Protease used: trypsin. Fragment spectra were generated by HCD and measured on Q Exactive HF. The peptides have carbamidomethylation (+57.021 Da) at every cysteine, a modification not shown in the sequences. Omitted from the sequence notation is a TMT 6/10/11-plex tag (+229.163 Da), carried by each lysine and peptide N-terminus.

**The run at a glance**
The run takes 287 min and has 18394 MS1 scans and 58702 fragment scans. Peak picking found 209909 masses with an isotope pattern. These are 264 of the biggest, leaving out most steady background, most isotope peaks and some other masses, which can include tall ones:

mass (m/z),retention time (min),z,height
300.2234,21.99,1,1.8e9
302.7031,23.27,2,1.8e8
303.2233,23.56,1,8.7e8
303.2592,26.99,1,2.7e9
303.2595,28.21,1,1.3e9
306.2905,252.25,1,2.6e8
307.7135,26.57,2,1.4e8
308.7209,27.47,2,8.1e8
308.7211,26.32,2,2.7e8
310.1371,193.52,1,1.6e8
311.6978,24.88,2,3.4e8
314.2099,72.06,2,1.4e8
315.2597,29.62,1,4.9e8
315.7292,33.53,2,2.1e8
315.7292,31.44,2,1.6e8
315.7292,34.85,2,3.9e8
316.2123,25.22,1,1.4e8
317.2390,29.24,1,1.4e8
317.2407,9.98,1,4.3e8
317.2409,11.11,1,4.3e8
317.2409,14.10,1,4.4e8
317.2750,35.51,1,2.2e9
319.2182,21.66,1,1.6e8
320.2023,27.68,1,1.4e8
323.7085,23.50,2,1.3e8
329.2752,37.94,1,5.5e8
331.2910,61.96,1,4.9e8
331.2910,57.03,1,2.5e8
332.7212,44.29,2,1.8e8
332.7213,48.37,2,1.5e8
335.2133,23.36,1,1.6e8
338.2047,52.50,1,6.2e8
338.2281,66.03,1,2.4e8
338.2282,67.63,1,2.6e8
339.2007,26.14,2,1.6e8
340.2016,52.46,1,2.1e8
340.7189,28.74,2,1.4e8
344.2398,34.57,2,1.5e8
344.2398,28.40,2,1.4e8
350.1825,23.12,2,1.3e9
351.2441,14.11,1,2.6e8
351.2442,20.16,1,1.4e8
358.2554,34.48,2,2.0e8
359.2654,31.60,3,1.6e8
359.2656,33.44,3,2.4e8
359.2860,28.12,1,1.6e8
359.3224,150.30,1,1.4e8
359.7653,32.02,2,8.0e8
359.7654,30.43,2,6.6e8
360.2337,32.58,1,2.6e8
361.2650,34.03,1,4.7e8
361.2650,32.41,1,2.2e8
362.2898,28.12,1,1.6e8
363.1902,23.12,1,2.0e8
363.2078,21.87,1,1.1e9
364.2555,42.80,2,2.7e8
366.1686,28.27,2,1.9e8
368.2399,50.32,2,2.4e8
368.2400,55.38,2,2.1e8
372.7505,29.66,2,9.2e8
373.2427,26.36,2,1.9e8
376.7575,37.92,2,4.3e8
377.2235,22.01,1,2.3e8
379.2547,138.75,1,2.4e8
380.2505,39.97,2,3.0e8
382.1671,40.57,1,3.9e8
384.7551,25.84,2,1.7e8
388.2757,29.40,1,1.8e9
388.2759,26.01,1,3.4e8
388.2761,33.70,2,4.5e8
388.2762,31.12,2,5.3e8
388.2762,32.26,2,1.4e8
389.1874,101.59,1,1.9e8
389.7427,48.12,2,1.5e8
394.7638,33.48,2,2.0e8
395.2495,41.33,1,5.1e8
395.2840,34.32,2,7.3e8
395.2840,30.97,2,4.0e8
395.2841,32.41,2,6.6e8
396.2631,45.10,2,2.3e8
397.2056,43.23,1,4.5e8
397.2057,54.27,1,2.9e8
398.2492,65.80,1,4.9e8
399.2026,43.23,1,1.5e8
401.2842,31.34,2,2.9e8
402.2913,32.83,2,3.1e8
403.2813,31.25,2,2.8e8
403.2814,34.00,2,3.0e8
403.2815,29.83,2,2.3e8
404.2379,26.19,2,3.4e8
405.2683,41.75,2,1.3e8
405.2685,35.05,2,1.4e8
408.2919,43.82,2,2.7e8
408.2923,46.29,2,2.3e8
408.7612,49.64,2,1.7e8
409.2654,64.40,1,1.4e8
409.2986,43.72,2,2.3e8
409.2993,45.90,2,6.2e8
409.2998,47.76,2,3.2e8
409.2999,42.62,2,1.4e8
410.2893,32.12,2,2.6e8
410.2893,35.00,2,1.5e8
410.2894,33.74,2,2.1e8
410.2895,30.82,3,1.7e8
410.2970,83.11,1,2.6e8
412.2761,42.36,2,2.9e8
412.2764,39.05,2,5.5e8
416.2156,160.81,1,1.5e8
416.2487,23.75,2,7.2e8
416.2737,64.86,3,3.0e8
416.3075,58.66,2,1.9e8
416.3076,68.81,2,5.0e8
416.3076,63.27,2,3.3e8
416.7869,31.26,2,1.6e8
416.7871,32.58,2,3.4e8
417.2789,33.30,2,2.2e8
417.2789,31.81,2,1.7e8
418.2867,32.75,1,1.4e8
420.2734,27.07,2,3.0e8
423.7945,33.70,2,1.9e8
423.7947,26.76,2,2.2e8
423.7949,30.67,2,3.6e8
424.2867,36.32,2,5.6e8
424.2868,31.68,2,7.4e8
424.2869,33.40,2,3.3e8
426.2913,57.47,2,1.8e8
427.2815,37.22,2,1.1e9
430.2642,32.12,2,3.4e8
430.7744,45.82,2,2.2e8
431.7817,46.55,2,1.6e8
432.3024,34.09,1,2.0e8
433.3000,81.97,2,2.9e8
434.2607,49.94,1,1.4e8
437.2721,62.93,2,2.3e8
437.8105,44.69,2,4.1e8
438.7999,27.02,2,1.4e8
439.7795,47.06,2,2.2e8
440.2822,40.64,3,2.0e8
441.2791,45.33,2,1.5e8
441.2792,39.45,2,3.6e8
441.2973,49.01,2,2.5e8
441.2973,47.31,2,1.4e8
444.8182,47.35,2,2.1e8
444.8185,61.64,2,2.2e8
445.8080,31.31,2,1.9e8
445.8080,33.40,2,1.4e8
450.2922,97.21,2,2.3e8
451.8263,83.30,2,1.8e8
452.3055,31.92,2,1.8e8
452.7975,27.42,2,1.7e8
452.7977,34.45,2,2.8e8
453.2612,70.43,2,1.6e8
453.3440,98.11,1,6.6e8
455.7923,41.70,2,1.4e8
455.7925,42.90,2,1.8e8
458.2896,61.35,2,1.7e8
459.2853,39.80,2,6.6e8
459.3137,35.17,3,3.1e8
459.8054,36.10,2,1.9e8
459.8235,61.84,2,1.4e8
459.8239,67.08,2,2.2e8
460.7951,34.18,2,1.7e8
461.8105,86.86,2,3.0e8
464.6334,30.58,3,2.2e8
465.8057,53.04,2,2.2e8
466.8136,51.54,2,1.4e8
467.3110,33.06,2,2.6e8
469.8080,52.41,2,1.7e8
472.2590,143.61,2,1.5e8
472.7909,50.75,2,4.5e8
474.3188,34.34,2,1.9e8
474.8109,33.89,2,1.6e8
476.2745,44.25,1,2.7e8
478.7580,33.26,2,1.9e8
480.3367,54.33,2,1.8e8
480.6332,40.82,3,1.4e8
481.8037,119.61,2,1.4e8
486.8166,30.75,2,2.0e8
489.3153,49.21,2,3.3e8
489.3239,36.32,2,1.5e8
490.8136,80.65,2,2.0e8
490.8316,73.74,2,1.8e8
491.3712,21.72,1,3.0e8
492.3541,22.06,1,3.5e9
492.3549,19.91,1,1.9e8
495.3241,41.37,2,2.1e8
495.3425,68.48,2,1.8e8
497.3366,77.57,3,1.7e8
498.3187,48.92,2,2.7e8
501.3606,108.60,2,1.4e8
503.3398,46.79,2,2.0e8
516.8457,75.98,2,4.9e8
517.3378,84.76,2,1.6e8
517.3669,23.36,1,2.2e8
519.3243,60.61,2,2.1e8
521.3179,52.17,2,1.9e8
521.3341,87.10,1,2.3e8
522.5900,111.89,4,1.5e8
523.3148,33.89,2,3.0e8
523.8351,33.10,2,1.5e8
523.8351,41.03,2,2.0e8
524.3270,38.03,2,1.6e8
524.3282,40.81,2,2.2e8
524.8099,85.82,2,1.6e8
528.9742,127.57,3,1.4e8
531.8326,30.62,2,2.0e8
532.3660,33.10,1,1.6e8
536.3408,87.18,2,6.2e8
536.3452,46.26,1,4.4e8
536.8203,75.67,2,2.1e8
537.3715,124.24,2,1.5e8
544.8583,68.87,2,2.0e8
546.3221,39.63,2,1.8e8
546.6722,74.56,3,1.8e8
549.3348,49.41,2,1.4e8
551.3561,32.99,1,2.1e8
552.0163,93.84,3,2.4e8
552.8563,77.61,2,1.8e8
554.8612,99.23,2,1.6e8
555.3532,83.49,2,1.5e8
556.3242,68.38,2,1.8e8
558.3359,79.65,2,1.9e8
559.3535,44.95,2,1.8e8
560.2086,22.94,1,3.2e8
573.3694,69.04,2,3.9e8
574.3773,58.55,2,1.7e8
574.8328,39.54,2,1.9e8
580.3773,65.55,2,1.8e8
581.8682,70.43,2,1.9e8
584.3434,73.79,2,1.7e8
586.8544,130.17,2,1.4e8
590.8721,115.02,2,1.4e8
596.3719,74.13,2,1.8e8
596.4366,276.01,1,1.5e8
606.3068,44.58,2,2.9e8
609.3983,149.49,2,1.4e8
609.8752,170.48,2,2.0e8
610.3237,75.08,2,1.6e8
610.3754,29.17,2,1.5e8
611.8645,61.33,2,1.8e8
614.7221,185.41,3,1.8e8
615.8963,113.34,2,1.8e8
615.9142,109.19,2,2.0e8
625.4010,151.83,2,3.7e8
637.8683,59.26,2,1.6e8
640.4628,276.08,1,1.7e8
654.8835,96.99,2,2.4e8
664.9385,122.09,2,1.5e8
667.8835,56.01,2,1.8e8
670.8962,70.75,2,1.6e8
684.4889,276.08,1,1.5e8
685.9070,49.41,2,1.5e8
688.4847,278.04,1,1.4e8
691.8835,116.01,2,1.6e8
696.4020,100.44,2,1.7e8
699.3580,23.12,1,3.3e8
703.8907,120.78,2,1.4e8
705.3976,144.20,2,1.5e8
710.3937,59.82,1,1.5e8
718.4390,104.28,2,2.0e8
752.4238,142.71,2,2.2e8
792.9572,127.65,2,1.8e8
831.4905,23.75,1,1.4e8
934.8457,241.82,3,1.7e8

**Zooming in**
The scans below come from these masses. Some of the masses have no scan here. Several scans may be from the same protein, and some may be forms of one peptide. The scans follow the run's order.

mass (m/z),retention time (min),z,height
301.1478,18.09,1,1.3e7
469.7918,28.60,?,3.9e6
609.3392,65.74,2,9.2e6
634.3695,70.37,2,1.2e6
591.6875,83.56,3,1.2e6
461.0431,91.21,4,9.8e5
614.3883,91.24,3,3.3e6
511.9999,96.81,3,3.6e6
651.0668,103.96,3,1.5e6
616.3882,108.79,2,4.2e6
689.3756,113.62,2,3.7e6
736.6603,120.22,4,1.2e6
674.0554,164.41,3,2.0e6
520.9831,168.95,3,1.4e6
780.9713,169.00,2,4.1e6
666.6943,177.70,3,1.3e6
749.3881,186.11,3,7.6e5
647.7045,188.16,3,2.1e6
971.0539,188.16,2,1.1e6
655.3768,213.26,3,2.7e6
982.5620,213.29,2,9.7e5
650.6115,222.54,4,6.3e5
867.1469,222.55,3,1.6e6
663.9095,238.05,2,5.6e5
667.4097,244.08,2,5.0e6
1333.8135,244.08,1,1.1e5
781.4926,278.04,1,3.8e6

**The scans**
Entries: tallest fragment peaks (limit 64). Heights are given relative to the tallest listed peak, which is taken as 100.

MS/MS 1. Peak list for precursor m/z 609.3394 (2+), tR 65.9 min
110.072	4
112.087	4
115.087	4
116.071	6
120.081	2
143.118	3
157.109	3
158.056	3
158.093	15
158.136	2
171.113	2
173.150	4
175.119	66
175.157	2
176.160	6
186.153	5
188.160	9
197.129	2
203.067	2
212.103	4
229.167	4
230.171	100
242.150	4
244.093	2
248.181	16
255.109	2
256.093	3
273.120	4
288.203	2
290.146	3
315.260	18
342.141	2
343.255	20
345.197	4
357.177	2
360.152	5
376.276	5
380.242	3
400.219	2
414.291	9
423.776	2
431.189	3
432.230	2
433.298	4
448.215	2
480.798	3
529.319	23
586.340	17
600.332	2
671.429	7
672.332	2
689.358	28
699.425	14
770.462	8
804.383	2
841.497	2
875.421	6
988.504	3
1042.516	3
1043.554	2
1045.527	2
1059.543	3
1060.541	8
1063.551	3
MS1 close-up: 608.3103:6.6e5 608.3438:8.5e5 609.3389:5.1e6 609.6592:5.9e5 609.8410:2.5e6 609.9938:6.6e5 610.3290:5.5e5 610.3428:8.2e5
Best candidate: IADGLSAADR (prob. 0.60)
Ion assignments: {"230.171": "cleaved tag", "175.119": "y1", "689.358": "y7", "529.319": "b3", "343.255": "b1", "315.260": "a1", "586.340": "b4", "158.093": "y1-NH3", "699.425": "b5", "414.291": "b2", "671.429": "a5", "875.421": "y9", "273.120": "y2-NH3", "112.087": "Imm-R-NH3", "157.109": "y1-H2O", "290.146": "y2", "143.118": "internal-GL-CO", "1043.554": "b9", "244.093": "internal-ADG", "804.383": "y8", "600.332": "p-H2O(2+)", "171.113": "internal-GL", "357.177": "internal-ADGL", "672.332": "y7-NH3"}

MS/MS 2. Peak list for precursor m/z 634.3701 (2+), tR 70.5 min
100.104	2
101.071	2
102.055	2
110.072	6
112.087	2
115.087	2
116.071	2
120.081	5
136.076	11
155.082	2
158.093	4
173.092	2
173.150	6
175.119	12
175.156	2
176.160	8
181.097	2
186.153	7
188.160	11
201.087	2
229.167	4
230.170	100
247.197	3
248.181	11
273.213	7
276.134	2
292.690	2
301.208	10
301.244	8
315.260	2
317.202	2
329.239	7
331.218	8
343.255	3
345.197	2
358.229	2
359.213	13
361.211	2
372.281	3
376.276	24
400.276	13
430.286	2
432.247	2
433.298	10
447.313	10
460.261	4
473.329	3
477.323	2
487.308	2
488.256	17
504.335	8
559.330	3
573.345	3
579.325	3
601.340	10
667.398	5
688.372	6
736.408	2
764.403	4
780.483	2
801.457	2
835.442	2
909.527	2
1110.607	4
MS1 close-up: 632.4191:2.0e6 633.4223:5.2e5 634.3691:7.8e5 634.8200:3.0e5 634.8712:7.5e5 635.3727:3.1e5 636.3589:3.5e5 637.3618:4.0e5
Best candidate: EELYAGK (prob. 0.90)
Ion assignments: {"230.170": "cleaved tag", "376.276": "y1", "488.256": "b2", "359.213": "b1", "136.076": "Imm-Y", "601.340": "b3", "433.298": "y2", "331.218": "a1", "504.335": "y3", "667.398": "y4", "460.261": "a2", "764.403": "b4", "573.345": "a3", "736.408": "a4", "780.483": "y5", "835.442": "b5", "102.055": "Imm-E", "487.308": "y3-NH3", "909.527": "y6"}

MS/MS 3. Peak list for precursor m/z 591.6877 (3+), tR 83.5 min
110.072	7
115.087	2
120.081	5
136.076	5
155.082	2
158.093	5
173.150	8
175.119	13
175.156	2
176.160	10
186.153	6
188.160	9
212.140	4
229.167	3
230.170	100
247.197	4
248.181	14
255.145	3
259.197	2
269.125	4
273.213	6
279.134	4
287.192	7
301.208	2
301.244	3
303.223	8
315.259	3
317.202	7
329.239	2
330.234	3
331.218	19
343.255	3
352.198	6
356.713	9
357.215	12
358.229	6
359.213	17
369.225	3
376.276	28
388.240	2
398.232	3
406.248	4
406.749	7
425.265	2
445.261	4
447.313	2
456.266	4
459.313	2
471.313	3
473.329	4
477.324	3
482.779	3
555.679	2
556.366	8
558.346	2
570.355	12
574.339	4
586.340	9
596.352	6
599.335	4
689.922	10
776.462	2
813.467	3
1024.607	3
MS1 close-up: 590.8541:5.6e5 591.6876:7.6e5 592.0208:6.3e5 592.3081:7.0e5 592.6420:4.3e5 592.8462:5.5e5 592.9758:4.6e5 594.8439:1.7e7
Best candidate: TPGNITAIRPM[Oxidation]K (prob. 0.90)
Ion assignments: {"230.170": "cleaved tag", "376.276": "y1", "331.218": "b1", "570.355": "p-CH4SO(3+)", "556.366": "y3-CH4SO", "303.223": "a1", "599.335": "b4", "813.467": "b6", "776.462": "y4", "459.313": "y2-CH4SO"}

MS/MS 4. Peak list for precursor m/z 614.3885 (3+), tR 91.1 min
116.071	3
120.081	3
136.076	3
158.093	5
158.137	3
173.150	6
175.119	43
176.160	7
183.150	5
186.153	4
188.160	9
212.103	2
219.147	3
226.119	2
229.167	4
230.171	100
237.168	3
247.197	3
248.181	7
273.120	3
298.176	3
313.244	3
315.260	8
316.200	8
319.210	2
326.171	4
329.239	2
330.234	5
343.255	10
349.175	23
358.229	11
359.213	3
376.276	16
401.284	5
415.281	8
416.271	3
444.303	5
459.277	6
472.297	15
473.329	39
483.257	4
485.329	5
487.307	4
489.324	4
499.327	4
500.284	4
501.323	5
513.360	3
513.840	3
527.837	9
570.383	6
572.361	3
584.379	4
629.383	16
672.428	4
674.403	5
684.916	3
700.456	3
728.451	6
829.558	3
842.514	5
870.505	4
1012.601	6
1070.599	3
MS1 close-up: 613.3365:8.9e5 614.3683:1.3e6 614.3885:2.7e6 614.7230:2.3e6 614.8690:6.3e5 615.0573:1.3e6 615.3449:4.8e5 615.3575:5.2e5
Best candidate: IEKPAGISNPK (prob. 0.99)
Ion assignments: {"230.171": "cleaved tag", "473.329": "y2", "376.276": "y1", "472.297": "b2", "343.255": "b1", "527.837": "b6(2+)", "315.260": "a1", "415.281": "b3(2+)", "1012.601": "y8", "674.403": "y4", "444.303": "a2", "584.379": "b7(2+)", "499.327": "b5(2+)", "829.558": "b3", "684.916": "b9(2+)", "237.168": "y2(2+)", "226.119": "internal-PAG"}

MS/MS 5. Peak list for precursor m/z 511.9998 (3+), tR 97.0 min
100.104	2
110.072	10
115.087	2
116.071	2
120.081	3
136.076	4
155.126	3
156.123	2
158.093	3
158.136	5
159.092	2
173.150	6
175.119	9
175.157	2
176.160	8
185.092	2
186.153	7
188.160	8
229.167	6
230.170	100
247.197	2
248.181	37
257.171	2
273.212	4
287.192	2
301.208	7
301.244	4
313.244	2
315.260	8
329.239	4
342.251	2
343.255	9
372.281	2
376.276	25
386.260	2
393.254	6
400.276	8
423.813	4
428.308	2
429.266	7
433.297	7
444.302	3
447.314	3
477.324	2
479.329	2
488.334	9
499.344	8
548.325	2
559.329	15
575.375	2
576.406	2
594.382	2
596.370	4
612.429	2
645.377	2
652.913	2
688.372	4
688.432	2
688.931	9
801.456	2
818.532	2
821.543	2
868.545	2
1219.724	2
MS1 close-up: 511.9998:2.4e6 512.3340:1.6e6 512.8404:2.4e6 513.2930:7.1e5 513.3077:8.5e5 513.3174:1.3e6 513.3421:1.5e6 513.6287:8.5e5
Best candidate: LTDELKK (prob. 0.99)
Ion assignments: {"230.170": "cleaved tag", "376.276": "y1", "559.329": "b3", "488.334": "y4(2+)", "343.255": "b1", "315.260": "a1", "423.813": "y3(2+)", "688.372": "b4", "596.370": "y6(2+)", "444.302": "b2", "479.329": "y4-H2O(2+)", "801.456": "b5"}

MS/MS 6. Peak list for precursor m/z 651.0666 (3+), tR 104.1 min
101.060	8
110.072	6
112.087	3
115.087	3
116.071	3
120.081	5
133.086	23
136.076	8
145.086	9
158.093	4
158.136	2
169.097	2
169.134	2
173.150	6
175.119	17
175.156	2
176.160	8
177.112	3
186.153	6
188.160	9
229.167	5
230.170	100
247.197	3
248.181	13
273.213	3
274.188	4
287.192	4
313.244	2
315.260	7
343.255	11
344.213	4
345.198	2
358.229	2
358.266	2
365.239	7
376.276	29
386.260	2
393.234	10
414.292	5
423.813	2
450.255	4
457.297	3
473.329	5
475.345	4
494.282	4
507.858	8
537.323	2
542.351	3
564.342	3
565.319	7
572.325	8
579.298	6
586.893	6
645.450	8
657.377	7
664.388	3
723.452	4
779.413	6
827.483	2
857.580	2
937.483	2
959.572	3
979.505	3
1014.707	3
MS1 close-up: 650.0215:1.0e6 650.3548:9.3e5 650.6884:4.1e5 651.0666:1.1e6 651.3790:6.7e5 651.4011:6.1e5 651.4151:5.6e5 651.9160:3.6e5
Best candidate: YTAVDGTPALKK (prob. 0.99)
Ion assignments: {"230.170": "cleaved tag", "376.276": "y1", "393.234": "b1", "507.858": "y5(2+)", "136.076": "Imm-Y", "565.319": "b3", "365.239": "a1", "779.413": "b5", "586.893": "y7(2+)", "494.282": "b2", "664.388": "b4", "1014.707": "y5", "423.813": "y3(2+)", "937.483": "b7", "537.323": "a3", "358.266": "y1-H2O"}

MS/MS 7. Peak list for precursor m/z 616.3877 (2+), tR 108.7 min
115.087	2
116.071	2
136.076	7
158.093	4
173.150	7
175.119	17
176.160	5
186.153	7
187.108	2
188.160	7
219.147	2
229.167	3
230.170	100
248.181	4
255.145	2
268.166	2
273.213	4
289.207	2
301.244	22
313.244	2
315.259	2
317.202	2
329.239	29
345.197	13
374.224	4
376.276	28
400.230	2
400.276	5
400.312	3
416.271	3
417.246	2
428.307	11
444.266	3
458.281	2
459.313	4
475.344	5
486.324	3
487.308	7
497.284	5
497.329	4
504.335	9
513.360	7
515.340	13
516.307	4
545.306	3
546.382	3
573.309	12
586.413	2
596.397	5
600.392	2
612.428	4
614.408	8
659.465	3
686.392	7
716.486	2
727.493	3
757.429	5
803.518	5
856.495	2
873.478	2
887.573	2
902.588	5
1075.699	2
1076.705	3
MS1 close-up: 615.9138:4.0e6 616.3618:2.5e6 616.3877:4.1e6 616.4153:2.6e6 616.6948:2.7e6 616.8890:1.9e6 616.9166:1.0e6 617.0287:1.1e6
Best candidate: DVELAVK (prob. 0.85)
Ion assignments: {"230.170": "cleaved tag", "376.276": "y1", "345.197": "b1", "573.309": "b3", "686.392": "b4", "475.344": "y2", "757.429": "b5", "659.465": "y4", "546.382": "y3", "444.266": "b2", "416.271": "a2", "856.495": "b6", "317.202": "a1", "887.573": "y6"}

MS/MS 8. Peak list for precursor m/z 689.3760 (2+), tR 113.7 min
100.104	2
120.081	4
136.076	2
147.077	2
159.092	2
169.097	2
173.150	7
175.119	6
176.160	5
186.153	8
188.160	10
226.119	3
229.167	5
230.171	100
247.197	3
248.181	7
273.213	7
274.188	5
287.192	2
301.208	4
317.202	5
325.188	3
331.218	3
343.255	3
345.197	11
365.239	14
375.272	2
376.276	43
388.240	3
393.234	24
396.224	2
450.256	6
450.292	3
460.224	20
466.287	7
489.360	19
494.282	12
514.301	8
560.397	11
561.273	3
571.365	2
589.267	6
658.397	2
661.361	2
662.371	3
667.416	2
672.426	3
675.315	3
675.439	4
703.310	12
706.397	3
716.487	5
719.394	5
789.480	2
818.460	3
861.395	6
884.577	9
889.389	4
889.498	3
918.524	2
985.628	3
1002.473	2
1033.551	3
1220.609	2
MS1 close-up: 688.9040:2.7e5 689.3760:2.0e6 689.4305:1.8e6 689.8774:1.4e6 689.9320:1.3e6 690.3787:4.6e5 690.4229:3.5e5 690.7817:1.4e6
Best candidate: DDENWLK (prob. 0.99)
Ion assignments: {"230.171": "cleaved tag", "376.276": "y1", "460.224": "b2", "489.360": "y2", "703.310": "b4", "345.197": "b1", "861.395": "a5", "589.267": "b3", "317.202": "a1", "675.439": "y3", "889.389": "b5", "561.273": "a3", "675.315": "a4", "1033.551": "y6", "1002.473": "b6", "789.480": "y4", "159.092": "Imm-W", "918.524": "y5"}
Further peaks fit a co-eluting peptide: YTPAGVALK (2+), giving b2 494.282, y3 560.397, b4 662.371, y5 716.487, b5 719.394, b6 818.460, y7 884.577, b7 889.498, y8 985.628

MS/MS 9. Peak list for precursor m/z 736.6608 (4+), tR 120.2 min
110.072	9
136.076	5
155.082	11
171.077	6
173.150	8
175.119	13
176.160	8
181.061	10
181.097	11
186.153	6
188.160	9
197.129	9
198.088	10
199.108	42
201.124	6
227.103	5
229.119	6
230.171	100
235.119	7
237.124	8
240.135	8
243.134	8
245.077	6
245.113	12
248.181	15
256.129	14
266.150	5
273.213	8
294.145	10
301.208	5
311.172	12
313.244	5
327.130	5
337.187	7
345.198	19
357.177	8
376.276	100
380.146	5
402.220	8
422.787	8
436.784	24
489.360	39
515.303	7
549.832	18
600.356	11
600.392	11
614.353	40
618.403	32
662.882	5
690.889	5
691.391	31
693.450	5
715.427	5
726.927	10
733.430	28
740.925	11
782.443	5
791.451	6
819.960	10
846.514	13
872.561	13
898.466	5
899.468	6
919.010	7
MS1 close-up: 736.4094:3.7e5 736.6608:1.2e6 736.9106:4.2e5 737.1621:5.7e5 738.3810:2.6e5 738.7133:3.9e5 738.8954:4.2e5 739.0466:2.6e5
Best candidate: DGLKPEEPGVTGPM[Oxidation]SQIDEIK (prob. 0.90)
Ion assignments: {"230.171": "cleaved tag", "376.276": "y1", "199.108": "internal-PE-CO", "614.353": "b7(2+)", "489.360": "y2", "618.403": "y3", "691.391": "b9(2+)", "733.430": "y4", "436.784": "b4(2+)", "345.198": "b1", "549.832": "b6(2+)", "256.129": "internal-TGP", "846.514": "y5", "872.561": "b4", "740.925": "b10(2+)", "155.082": "internal-PG", "600.392": "y3-H2O", "819.960": "b12(2+)", "243.134": "internal-EI", "357.177": "internal-QID", "402.220": "b2", "515.303": "b3", "229.119": "internal-ID", "791.451": "b11(2+)", "201.124": "internal-VT", "245.077": "internal-DE", "782.443": "b11-H2O(2+)", "227.103": "internal-PE", "715.427": "y4-H2O", "662.882": "b8(2+)"}

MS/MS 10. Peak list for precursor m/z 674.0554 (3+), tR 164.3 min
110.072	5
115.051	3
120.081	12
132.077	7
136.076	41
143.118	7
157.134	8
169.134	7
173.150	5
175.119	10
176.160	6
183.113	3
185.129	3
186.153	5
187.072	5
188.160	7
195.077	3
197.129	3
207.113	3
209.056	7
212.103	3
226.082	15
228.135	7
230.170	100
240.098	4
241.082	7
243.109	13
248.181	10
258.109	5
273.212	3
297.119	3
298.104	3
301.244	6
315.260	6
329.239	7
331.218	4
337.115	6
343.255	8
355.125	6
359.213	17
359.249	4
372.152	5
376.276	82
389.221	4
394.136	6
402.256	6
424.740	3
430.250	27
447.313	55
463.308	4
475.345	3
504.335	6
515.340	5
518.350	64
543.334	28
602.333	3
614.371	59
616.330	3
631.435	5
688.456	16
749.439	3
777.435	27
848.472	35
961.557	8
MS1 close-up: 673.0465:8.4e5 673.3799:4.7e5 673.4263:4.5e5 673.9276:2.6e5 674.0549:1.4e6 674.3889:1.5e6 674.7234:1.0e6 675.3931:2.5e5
Best candidate: Q[Deamidated]AIAYAINQEGIAAK (prob. 0.99)
Ion assignments: {"230.170": "cleaved tag", "376.276": "y1", "518.350": "y3", "614.371": "b4", "447.313": "y2", "136.076": "Imm-Y", "848.472": "b6", "543.334": "b3", "777.435": "b5", "430.250": "b2", "359.213": "b1", "688.456": "y5", "243.109": "internal-NQ", "157.134": "internal-AI-CO", "961.557": "b7", "228.135": "internal-IN", "402.256": "a2", "187.072": "internal-EG", "258.109": "internal-QE", "515.340": "a3", "631.435": "y4", "372.152": "internal-NQE", "240.098": "internal-QE-H2O", "331.218": "a1", "359.249": "y1-NH3", "749.439": "a5", "185.129": "internal-AI"}

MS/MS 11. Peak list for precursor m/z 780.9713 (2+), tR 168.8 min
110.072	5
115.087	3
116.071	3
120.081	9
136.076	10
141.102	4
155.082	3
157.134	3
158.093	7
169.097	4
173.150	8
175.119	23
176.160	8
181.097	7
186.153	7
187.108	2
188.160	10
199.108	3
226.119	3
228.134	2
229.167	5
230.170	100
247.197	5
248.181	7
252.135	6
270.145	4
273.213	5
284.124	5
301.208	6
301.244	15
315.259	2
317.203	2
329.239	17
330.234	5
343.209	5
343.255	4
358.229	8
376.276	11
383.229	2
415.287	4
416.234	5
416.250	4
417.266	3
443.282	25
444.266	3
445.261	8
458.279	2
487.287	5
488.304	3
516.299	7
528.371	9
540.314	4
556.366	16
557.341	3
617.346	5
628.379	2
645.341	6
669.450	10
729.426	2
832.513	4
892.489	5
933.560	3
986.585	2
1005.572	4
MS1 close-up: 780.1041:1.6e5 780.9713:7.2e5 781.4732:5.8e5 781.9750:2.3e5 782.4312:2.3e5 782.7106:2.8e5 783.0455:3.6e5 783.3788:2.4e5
Best candidate: VNILYTAPTAIR (prob. 0.99)
Ion assignments: {"230.170": "cleaved tag", "443.282": "b2", "175.119": "y1", "329.239": "b1", "556.366": "b3", "301.244": "a1", "136.076": "Imm-Y", "669.450": "b4", "528.371": "a3", "158.093": "y1-NH3", "252.135": "internal-TAP-H2O", "892.489": "y8", "415.287": "a2", "270.145": "internal-TAP", "1005.572": "y9", "832.513": "b5", "540.314": "y5-NH3", "557.341": "y5", "933.560": "b6", "729.426": "y7", "628.379": "y6", "986.585": "b7-H2O", "383.229": "internal-PTAI"}

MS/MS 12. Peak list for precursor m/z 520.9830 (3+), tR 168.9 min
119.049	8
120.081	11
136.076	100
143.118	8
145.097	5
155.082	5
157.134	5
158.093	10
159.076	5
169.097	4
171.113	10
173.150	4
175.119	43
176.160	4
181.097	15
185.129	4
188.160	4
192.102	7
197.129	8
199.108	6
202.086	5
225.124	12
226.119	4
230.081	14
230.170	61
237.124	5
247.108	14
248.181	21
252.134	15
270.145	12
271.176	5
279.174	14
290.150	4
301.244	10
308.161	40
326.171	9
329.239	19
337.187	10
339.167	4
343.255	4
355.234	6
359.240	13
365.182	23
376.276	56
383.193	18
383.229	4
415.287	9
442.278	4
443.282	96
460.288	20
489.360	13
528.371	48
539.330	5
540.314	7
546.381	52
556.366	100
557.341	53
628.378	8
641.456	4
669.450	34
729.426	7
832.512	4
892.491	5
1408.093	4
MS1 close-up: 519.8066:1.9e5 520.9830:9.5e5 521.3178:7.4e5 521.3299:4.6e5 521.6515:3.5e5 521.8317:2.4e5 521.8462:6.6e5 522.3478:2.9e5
The same neutral mass as scan 11, at another charge and at about the same time. Shared peaks include scan 11's b3, b4, b5, y1, y5, y6, y7 and y8.
Best candidate: VNILYTAPTAIR (prob. 0.99)
Ion assignments: {"136.076": "Imm-Y", "556.366": "b3", "443.282": "b2", "230.170": "cleaved tag", "557.341": "y5", "528.371": "a3", "175.119": "y1", "669.450": "b4", "460.288": "y4", "329.239": "b1", "181.097": "internal-PT-H2O", "252.134": "internal-TAP-H2O", "279.174": "y5(2+)", "359.240": "y3", "270.145": "internal-TAP", "171.113": "internal-PT-CO", "158.093": "y1-NH3", "301.244": "a1", "415.287": "a2", "628.378": "y6", "729.426": "y7", "540.314": "y5-NH3", "199.108": "internal-PT", "157.134": "internal-AI-CO", "892.491": "y8", "271.176": "y2-NH3", "442.278": "y4-H2O", "169.097": "internal-AP", "383.229": "internal-PTAI", "185.129": "internal-AI", "641.456": "a4", "832.512": "b5"}

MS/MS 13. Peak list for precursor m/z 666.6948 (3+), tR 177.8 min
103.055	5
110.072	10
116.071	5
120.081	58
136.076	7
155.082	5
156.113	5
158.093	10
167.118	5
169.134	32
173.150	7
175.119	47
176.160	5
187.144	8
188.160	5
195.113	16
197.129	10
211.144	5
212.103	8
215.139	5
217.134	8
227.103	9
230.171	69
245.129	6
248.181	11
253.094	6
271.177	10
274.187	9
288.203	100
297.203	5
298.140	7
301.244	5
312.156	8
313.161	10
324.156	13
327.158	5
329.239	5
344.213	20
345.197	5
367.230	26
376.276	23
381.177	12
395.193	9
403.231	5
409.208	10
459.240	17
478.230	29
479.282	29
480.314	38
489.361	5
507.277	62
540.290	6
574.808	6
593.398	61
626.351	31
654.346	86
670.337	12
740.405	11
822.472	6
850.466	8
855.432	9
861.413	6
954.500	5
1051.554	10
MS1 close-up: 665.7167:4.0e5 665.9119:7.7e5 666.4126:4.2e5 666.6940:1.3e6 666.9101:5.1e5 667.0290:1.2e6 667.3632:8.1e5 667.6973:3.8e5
Best candidate: GGYFPVPPVDSLHDLR (prob. 0.99)
Ion assignments: {"288.203": "y2", "654.346": "b4", "230.171": "cleaved tag", "507.277": "b3", "120.081": "Imm-F", "175.119": "y1", "169.134": "internal-PV-CO", "626.351": "a4", "479.282": "a3", "344.213": "b2", "195.113": "internal-PP", "740.405": "y6", "158.093": "y1-NH3", "197.129": "internal-PV", "409.208": "internal-PPVD", "110.072": "Imm-H", "1051.554": "y9", "271.177": "y2-NH3", "855.432": "y7", "850.466": "b6", "312.156": "internal-PVD", "217.134": "internal-FP-CO", "136.076": "Imm-Y", "822.472": "a6", "540.290": "y4", "245.129": "internal-FP", "253.094": "internal-HD", "574.808": "y10(2+)", "167.118": "internal-PP-CO", "954.500": "y8", "403.231": "y3"}

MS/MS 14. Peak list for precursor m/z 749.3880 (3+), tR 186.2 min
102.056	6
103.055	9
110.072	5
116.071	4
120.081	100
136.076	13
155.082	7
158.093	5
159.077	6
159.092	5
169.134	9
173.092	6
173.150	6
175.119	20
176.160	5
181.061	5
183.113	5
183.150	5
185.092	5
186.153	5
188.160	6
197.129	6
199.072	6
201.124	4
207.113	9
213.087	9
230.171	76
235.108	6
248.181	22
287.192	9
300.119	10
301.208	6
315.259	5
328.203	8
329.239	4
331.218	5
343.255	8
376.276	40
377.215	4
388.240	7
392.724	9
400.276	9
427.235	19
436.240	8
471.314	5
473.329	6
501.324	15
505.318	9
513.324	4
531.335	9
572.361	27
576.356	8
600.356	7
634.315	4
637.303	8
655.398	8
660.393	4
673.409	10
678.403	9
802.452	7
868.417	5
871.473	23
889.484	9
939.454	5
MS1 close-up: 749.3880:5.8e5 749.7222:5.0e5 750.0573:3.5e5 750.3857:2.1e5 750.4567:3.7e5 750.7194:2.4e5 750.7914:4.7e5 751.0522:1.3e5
Best candidate: ASLATESFISAASFQETTR (prob. 0.99)
Ion assignments: {"120.081": "Imm-F", "230.171": "cleaved tag", "572.361": "b4", "871.473": "b7-H2O", "175.119": "y1", "501.324": "b3", "673.409": "b5", "889.484": "b7", "655.398": "b5-H2O", "388.240": "b2", "802.452": "b6", "301.208": "b1", "102.056": "Imm-E", "473.329": "a3", "158.093": "y1-NH3", "868.417": "y7", "939.454": "y8", "634.315": "y5", "377.215": "y3"}

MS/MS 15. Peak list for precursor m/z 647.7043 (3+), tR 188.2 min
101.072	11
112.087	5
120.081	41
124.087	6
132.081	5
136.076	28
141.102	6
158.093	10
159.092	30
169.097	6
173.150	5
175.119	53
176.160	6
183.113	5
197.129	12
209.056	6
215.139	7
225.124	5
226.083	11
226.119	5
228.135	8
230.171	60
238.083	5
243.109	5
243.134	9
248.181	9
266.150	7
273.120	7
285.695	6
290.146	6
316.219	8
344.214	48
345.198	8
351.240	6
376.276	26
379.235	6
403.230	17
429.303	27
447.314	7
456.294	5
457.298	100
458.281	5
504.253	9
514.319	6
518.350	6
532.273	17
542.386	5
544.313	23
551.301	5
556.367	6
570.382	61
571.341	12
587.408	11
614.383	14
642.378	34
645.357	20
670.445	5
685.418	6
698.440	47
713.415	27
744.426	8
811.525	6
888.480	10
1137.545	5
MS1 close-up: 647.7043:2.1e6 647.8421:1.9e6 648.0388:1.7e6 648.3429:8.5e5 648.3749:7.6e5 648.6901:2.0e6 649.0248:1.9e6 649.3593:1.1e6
Best candidate: NLLQLNQGSVIELDR (prob. 0.99)
Ion assignments: {"457.298": "b2", "570.382": "b3", "230.171": "cleaved tag", "175.119": "y1", "344.214": "b1", "698.440": "b4", "429.303": "a2", "645.357": "y5", "403.230": "y3", "532.273": "y4", "101.072": "Imm-Q", "158.093": "y1-NH3", "888.480": "y8", "243.134": "internal-IE", "316.219": "a1", "744.426": "y6", "228.135": "internal-LN", "215.139": "internal-IE-CO", "273.120": "y2-NH3", "290.146": "y2", "811.525": "b5", "542.386": "a3", "225.124": "internal-IE-H2O", "670.445": "a4", "243.109": "internal-NQ", "112.087": "Imm-R-NH3"}

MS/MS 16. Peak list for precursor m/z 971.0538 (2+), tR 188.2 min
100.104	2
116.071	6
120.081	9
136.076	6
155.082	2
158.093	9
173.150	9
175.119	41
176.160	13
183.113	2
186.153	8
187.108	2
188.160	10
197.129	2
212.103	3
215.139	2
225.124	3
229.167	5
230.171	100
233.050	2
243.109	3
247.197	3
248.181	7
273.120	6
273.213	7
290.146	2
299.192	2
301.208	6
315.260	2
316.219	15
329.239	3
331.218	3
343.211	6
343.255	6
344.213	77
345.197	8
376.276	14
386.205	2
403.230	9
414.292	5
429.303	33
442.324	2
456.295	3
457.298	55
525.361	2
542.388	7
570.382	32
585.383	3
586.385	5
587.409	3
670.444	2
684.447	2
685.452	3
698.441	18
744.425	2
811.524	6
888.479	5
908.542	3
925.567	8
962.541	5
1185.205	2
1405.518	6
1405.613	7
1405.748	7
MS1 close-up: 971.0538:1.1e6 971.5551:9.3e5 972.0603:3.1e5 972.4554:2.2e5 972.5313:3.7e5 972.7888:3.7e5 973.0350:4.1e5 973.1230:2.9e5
The same neutral mass as scan 15, at another charge and at about the same time. The peaks in common include scan 15's b3, b4, b5, y1, y2, y3, y6 and y8.
Best candidate: NLLQLNQGSVIELDR (prob. 0.99)
Ion assignments: {"230.171": "cleaved tag", "344.213": "b1", "457.298": "b2", "175.119": "y1", "429.303": "a2", "570.382": "b3", "698.441": "b4", "316.219": "a1", "403.230": "y3", "158.093": "y1-NH3", "925.567": "b6", "542.388": "a3", "273.120": "y2-NH3", "811.524": "b5", "888.479": "y8", "962.541": "p-NH3(2+)", "243.109": "internal-NQ", "908.542": "b6-NH3", "386.205": "y3-NH3", "670.444": "a4", "187.108": "internal-SV", "290.146": "y2", "744.425": "y6"}

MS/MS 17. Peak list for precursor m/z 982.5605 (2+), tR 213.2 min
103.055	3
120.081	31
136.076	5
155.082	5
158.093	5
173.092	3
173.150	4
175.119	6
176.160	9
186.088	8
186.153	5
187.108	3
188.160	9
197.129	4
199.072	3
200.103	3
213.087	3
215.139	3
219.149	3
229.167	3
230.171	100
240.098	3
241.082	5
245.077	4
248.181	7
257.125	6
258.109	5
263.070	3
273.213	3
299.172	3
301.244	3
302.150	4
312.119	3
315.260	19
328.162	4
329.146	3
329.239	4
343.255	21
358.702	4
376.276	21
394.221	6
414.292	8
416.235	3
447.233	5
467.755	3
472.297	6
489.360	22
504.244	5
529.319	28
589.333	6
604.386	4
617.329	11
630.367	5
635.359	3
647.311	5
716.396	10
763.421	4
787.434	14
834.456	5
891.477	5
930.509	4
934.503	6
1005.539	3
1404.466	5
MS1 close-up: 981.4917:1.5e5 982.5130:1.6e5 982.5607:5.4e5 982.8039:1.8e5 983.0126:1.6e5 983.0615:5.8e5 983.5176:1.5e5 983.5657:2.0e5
Best candidate: IADTFGGINLEDIK (prob. 0.99)
Ion assignments: {"230.171": "cleaved tag", "120.081": "Imm-F", "529.319": "b3", "489.360": "y2", "376.276": "y1", "343.255": "b1", "315.260": "a1", "716.396": "y4-NH3", "414.292": "b2", "891.477": "b7", "834.456": "b6", "630.367": "b4", "604.386": "y3"}

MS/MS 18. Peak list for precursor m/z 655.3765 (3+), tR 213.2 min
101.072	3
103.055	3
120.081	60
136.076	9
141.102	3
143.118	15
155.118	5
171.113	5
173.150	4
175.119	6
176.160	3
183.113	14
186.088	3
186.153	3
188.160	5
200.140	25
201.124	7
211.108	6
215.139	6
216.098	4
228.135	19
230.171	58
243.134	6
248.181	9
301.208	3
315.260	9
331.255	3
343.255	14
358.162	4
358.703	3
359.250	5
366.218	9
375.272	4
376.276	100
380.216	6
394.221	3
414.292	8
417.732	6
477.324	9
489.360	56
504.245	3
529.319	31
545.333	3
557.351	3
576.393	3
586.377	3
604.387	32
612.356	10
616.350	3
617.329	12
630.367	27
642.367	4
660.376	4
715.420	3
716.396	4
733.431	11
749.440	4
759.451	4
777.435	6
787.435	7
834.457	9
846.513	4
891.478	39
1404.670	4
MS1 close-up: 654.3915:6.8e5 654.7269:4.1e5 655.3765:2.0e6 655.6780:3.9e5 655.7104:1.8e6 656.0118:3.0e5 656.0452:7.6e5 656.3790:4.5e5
Same neutral mass as scan 17, at another charge and at about the same time. Recurring here: scan 17's b2, b3, b4, b6, b7, y1, y2 and y3.
Best candidate: IADTFGGINLEDIK (prob. 0.99)
Ion assignments: {"376.276": "y1", "120.081": "Imm-F", "230.171": "cleaved tag", "489.360": "y2", "891.478": "b7", "604.387": "y3", "529.319": "b3", "630.367": "b4", "200.140": "internal-IN-CO", "228.135": "internal-IN", "143.118": "internal-GI-CO", "343.255": "b1", "733.431": "y4", "612.356": "b4-H2O", "834.457": "b6", "315.260": "a1", "414.292": "b2", "777.435": "b5", "215.139": "internal-LE-CO", "243.134": "internal-LE", "359.250": "y1-NH3", "171.113": "internal-GI", "846.513": "y5", "749.440": "a5", "358.162": "internal-LED", "586.377": "y3-H2O", "358.703": "y4-NH3(2+)", "715.420": "y4-H2O"}

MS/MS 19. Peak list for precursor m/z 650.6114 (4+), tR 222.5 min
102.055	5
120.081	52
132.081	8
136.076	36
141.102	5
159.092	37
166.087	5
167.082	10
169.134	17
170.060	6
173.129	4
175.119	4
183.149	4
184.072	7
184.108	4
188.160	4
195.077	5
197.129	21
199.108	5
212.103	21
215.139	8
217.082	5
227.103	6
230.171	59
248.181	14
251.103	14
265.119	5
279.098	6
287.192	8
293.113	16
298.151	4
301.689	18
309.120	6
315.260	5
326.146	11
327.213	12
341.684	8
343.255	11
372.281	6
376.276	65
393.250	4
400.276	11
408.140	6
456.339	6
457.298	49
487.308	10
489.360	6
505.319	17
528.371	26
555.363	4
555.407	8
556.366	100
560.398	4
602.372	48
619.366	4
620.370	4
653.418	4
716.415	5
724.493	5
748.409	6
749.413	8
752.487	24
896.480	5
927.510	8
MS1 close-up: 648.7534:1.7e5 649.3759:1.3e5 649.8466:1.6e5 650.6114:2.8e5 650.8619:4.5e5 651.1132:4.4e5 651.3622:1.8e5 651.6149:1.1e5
Best candidate: GIGVPVITDYEIWPNNPEK (prob. 0.99)
Ion assignments: {"556.366": "b4", "376.276": "y1", "230.171": "cleaved tag", "457.298": "b3", "602.372": "y3", "159.092": "Imm-W", "136.076": "Imm-Y", "528.371": "a4", "752.487": "b6", "197.129": "internal-VP", "212.103": "internal-PN", "301.689": "y3(2+)", "505.319": "y2", "169.134": "internal-VP-CO", "293.113": "internal-YE", "251.103": "internal-DY-CO", "326.146": "internal-PNN", "400.276": "b2", "487.308": "y2-H2O", "927.510": "y6", "287.192": "b1", "215.139": "internal-IT", "372.281": "a2", "279.098": "internal-DY", "227.103": "internal-PE", "408.140": "internal-DYE", "199.108": "internal-PE-CO", "217.082": "internal-TD", "724.493": "a6", "265.119": "internal-YE-CO", "716.415": "y4", "102.055": "Imm-E", "184.108": "internal-PN-CO", "653.418": "b5"}

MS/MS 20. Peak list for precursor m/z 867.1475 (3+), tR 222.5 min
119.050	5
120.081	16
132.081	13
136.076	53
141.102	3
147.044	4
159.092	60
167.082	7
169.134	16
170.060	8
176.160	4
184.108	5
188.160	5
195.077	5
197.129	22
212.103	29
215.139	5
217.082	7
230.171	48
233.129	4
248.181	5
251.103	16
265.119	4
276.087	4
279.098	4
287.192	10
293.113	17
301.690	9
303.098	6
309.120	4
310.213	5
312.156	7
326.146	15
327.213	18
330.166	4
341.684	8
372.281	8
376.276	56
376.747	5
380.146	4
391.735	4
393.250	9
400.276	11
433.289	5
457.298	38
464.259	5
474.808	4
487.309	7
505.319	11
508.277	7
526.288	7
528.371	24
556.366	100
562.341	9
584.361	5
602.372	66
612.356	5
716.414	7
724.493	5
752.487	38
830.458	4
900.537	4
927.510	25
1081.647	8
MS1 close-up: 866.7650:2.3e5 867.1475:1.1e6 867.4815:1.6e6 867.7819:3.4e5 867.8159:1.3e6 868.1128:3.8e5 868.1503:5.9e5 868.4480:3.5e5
Same neutral mass as scan 19, in a different charge state and at about the same time. Shared peaks include scan 19's b4, b6, y1, y2, y3, y3(2+), y4 and y6.
Best candidate: GIGVPVITDYEIWPNNPEK (prob. 0.99)
Ion assignments: {"556.366": "b4", "602.372": "y3", "159.092": "Imm-W", "376.276": "y1", "136.076": "Imm-Y", "230.171": "cleaved tag", "752.487": "b6", "457.298": "b3", "212.103": "internal-PN", "927.510": "y6", "528.371": "a4", "197.129": "internal-VP", "293.113": "internal-YE", "251.103": "internal-DY-CO", "169.134": "internal-VP-CO", "326.146": "internal-PNN", "505.319": "y2", "400.276": "b2", "287.192": "b1", "301.690": "y3(2+)", "1081.647": "b9", "372.281": "a2", "716.414": "y4", "312.156": "internal-ITD-H2O", "487.309": "y2-H2O", "526.288": "internal-PVITD", "217.082": "internal-TD", "310.213": "internal-PVI", "464.259": "y6(2+)", "184.108": "internal-PN-CO", "215.139": "internal-IT", "724.493": "a6", "584.361": "y3-H2O", "830.458": "y5", "330.166": "internal-ITD", "279.098": "internal-DY", "265.119": "internal-YE-CO", "380.146": "internal-TDY"}

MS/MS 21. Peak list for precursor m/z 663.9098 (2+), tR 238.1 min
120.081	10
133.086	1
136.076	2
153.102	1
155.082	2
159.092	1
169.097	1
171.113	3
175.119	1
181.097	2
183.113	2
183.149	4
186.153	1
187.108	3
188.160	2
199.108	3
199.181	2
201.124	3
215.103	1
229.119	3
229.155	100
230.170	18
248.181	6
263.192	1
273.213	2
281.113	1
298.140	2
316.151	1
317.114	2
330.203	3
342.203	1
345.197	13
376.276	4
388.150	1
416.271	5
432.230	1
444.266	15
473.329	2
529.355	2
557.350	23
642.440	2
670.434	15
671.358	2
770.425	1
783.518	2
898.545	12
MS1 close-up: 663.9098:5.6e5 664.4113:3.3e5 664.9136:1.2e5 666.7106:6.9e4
Best candidate: DVLLLDVTPL (prob. 0.99)
Ion assignments: {"229.155": "y2", "557.350": "b3", "230.170": "cleaved tag", "670.434": "b4", "444.266": "b2", "345.197": "b1", "898.545": "b6", "416.271": "a2", "199.108": "internal-TP", "187.108": "internal-DV-CO", "171.113": "internal-TP-CO", "201.124": "internal-VT", "229.119": "internal-LD", "330.203": "y3", "529.355": "a3", "783.518": "b5", "181.097": "internal-TP-H2O", "298.140": "internal-DVT-H2O", "183.113": "internal-VT-H2O", "642.440": "a4", "342.203": "internal-LLD", "215.103": "internal-DV", "316.151": "internal-DVT"}

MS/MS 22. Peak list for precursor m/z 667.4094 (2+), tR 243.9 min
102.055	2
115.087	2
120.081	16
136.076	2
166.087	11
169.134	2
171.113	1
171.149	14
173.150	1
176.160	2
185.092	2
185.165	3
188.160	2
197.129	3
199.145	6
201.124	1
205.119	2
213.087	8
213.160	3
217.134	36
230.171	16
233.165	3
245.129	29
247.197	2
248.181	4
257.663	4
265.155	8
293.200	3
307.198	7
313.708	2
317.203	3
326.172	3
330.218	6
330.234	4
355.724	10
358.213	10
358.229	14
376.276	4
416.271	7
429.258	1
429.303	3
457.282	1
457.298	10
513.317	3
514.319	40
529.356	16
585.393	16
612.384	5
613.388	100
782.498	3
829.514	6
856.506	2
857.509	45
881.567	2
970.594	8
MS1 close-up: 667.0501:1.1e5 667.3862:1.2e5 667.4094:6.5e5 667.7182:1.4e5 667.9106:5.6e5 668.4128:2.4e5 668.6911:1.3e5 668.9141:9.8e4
Best candidate: QVGVPFIVVF (prob. 0.99)
Ion assignments: {"613.388": "b4", "857.509": "b6", "514.319": "b3", "217.134": "internal-PF-CO", "245.129": "internal-PF", "120.081": "Imm-F", "230.171": "cleaved tag", "585.393": "a4", "171.149": "internal-VV-CO", "358.229": "b1", "166.087": "y1", "457.298": "b2", "358.213": "internal-PFI", "970.594": "b7", "265.155": "y2", "829.514": "a6", "199.145": "internal-VV", "330.234": "a1", "185.165": "internal-IV-CO", "197.129": "internal-VP", "213.160": "internal-IV", "429.303": "a2", "169.134": "internal-VP-CO", "457.282": "internal-VPFI"}

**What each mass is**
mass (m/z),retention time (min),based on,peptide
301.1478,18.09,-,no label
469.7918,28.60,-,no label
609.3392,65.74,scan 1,IADGLSAADR (uncertain)
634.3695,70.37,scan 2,EELYAGK
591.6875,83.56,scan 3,TPGNITAIRPM[Oxidation]K
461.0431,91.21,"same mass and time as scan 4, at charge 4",IEKPAGISNPK
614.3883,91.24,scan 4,IEKPAGISNPK
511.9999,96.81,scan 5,LTDELKK
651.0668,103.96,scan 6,YTAVDGTPALKK
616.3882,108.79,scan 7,DVELAVK
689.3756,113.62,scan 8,DDENWLK
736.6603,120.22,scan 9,DGLKPEEPGVTGPM[Oxidation]SQIDEIK
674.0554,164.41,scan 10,Q[Deamidated]AIAYAINQEGIAAK
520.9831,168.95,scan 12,VNILYTAPTAIR
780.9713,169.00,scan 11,VNILYTAPTAIR
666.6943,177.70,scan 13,GGYFPVPPVDSLHDLR
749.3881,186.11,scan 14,ASLATESFISAASFQETTR
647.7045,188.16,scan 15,NLLQLNQGSVIELDR
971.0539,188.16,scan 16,NLLQLNQGSVIELDR
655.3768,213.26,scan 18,IADTFGGINLEDIK
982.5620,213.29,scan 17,IADTFGGINLEDIK
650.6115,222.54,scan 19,GIGVPVITDYEIWPNNPEK
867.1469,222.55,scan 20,GIGVPVITDYEIWPNNPEK
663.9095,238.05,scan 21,DVLLLDVTPL
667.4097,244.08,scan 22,QVGVPFIVVF
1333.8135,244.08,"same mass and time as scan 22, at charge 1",QVGVPFIVVF
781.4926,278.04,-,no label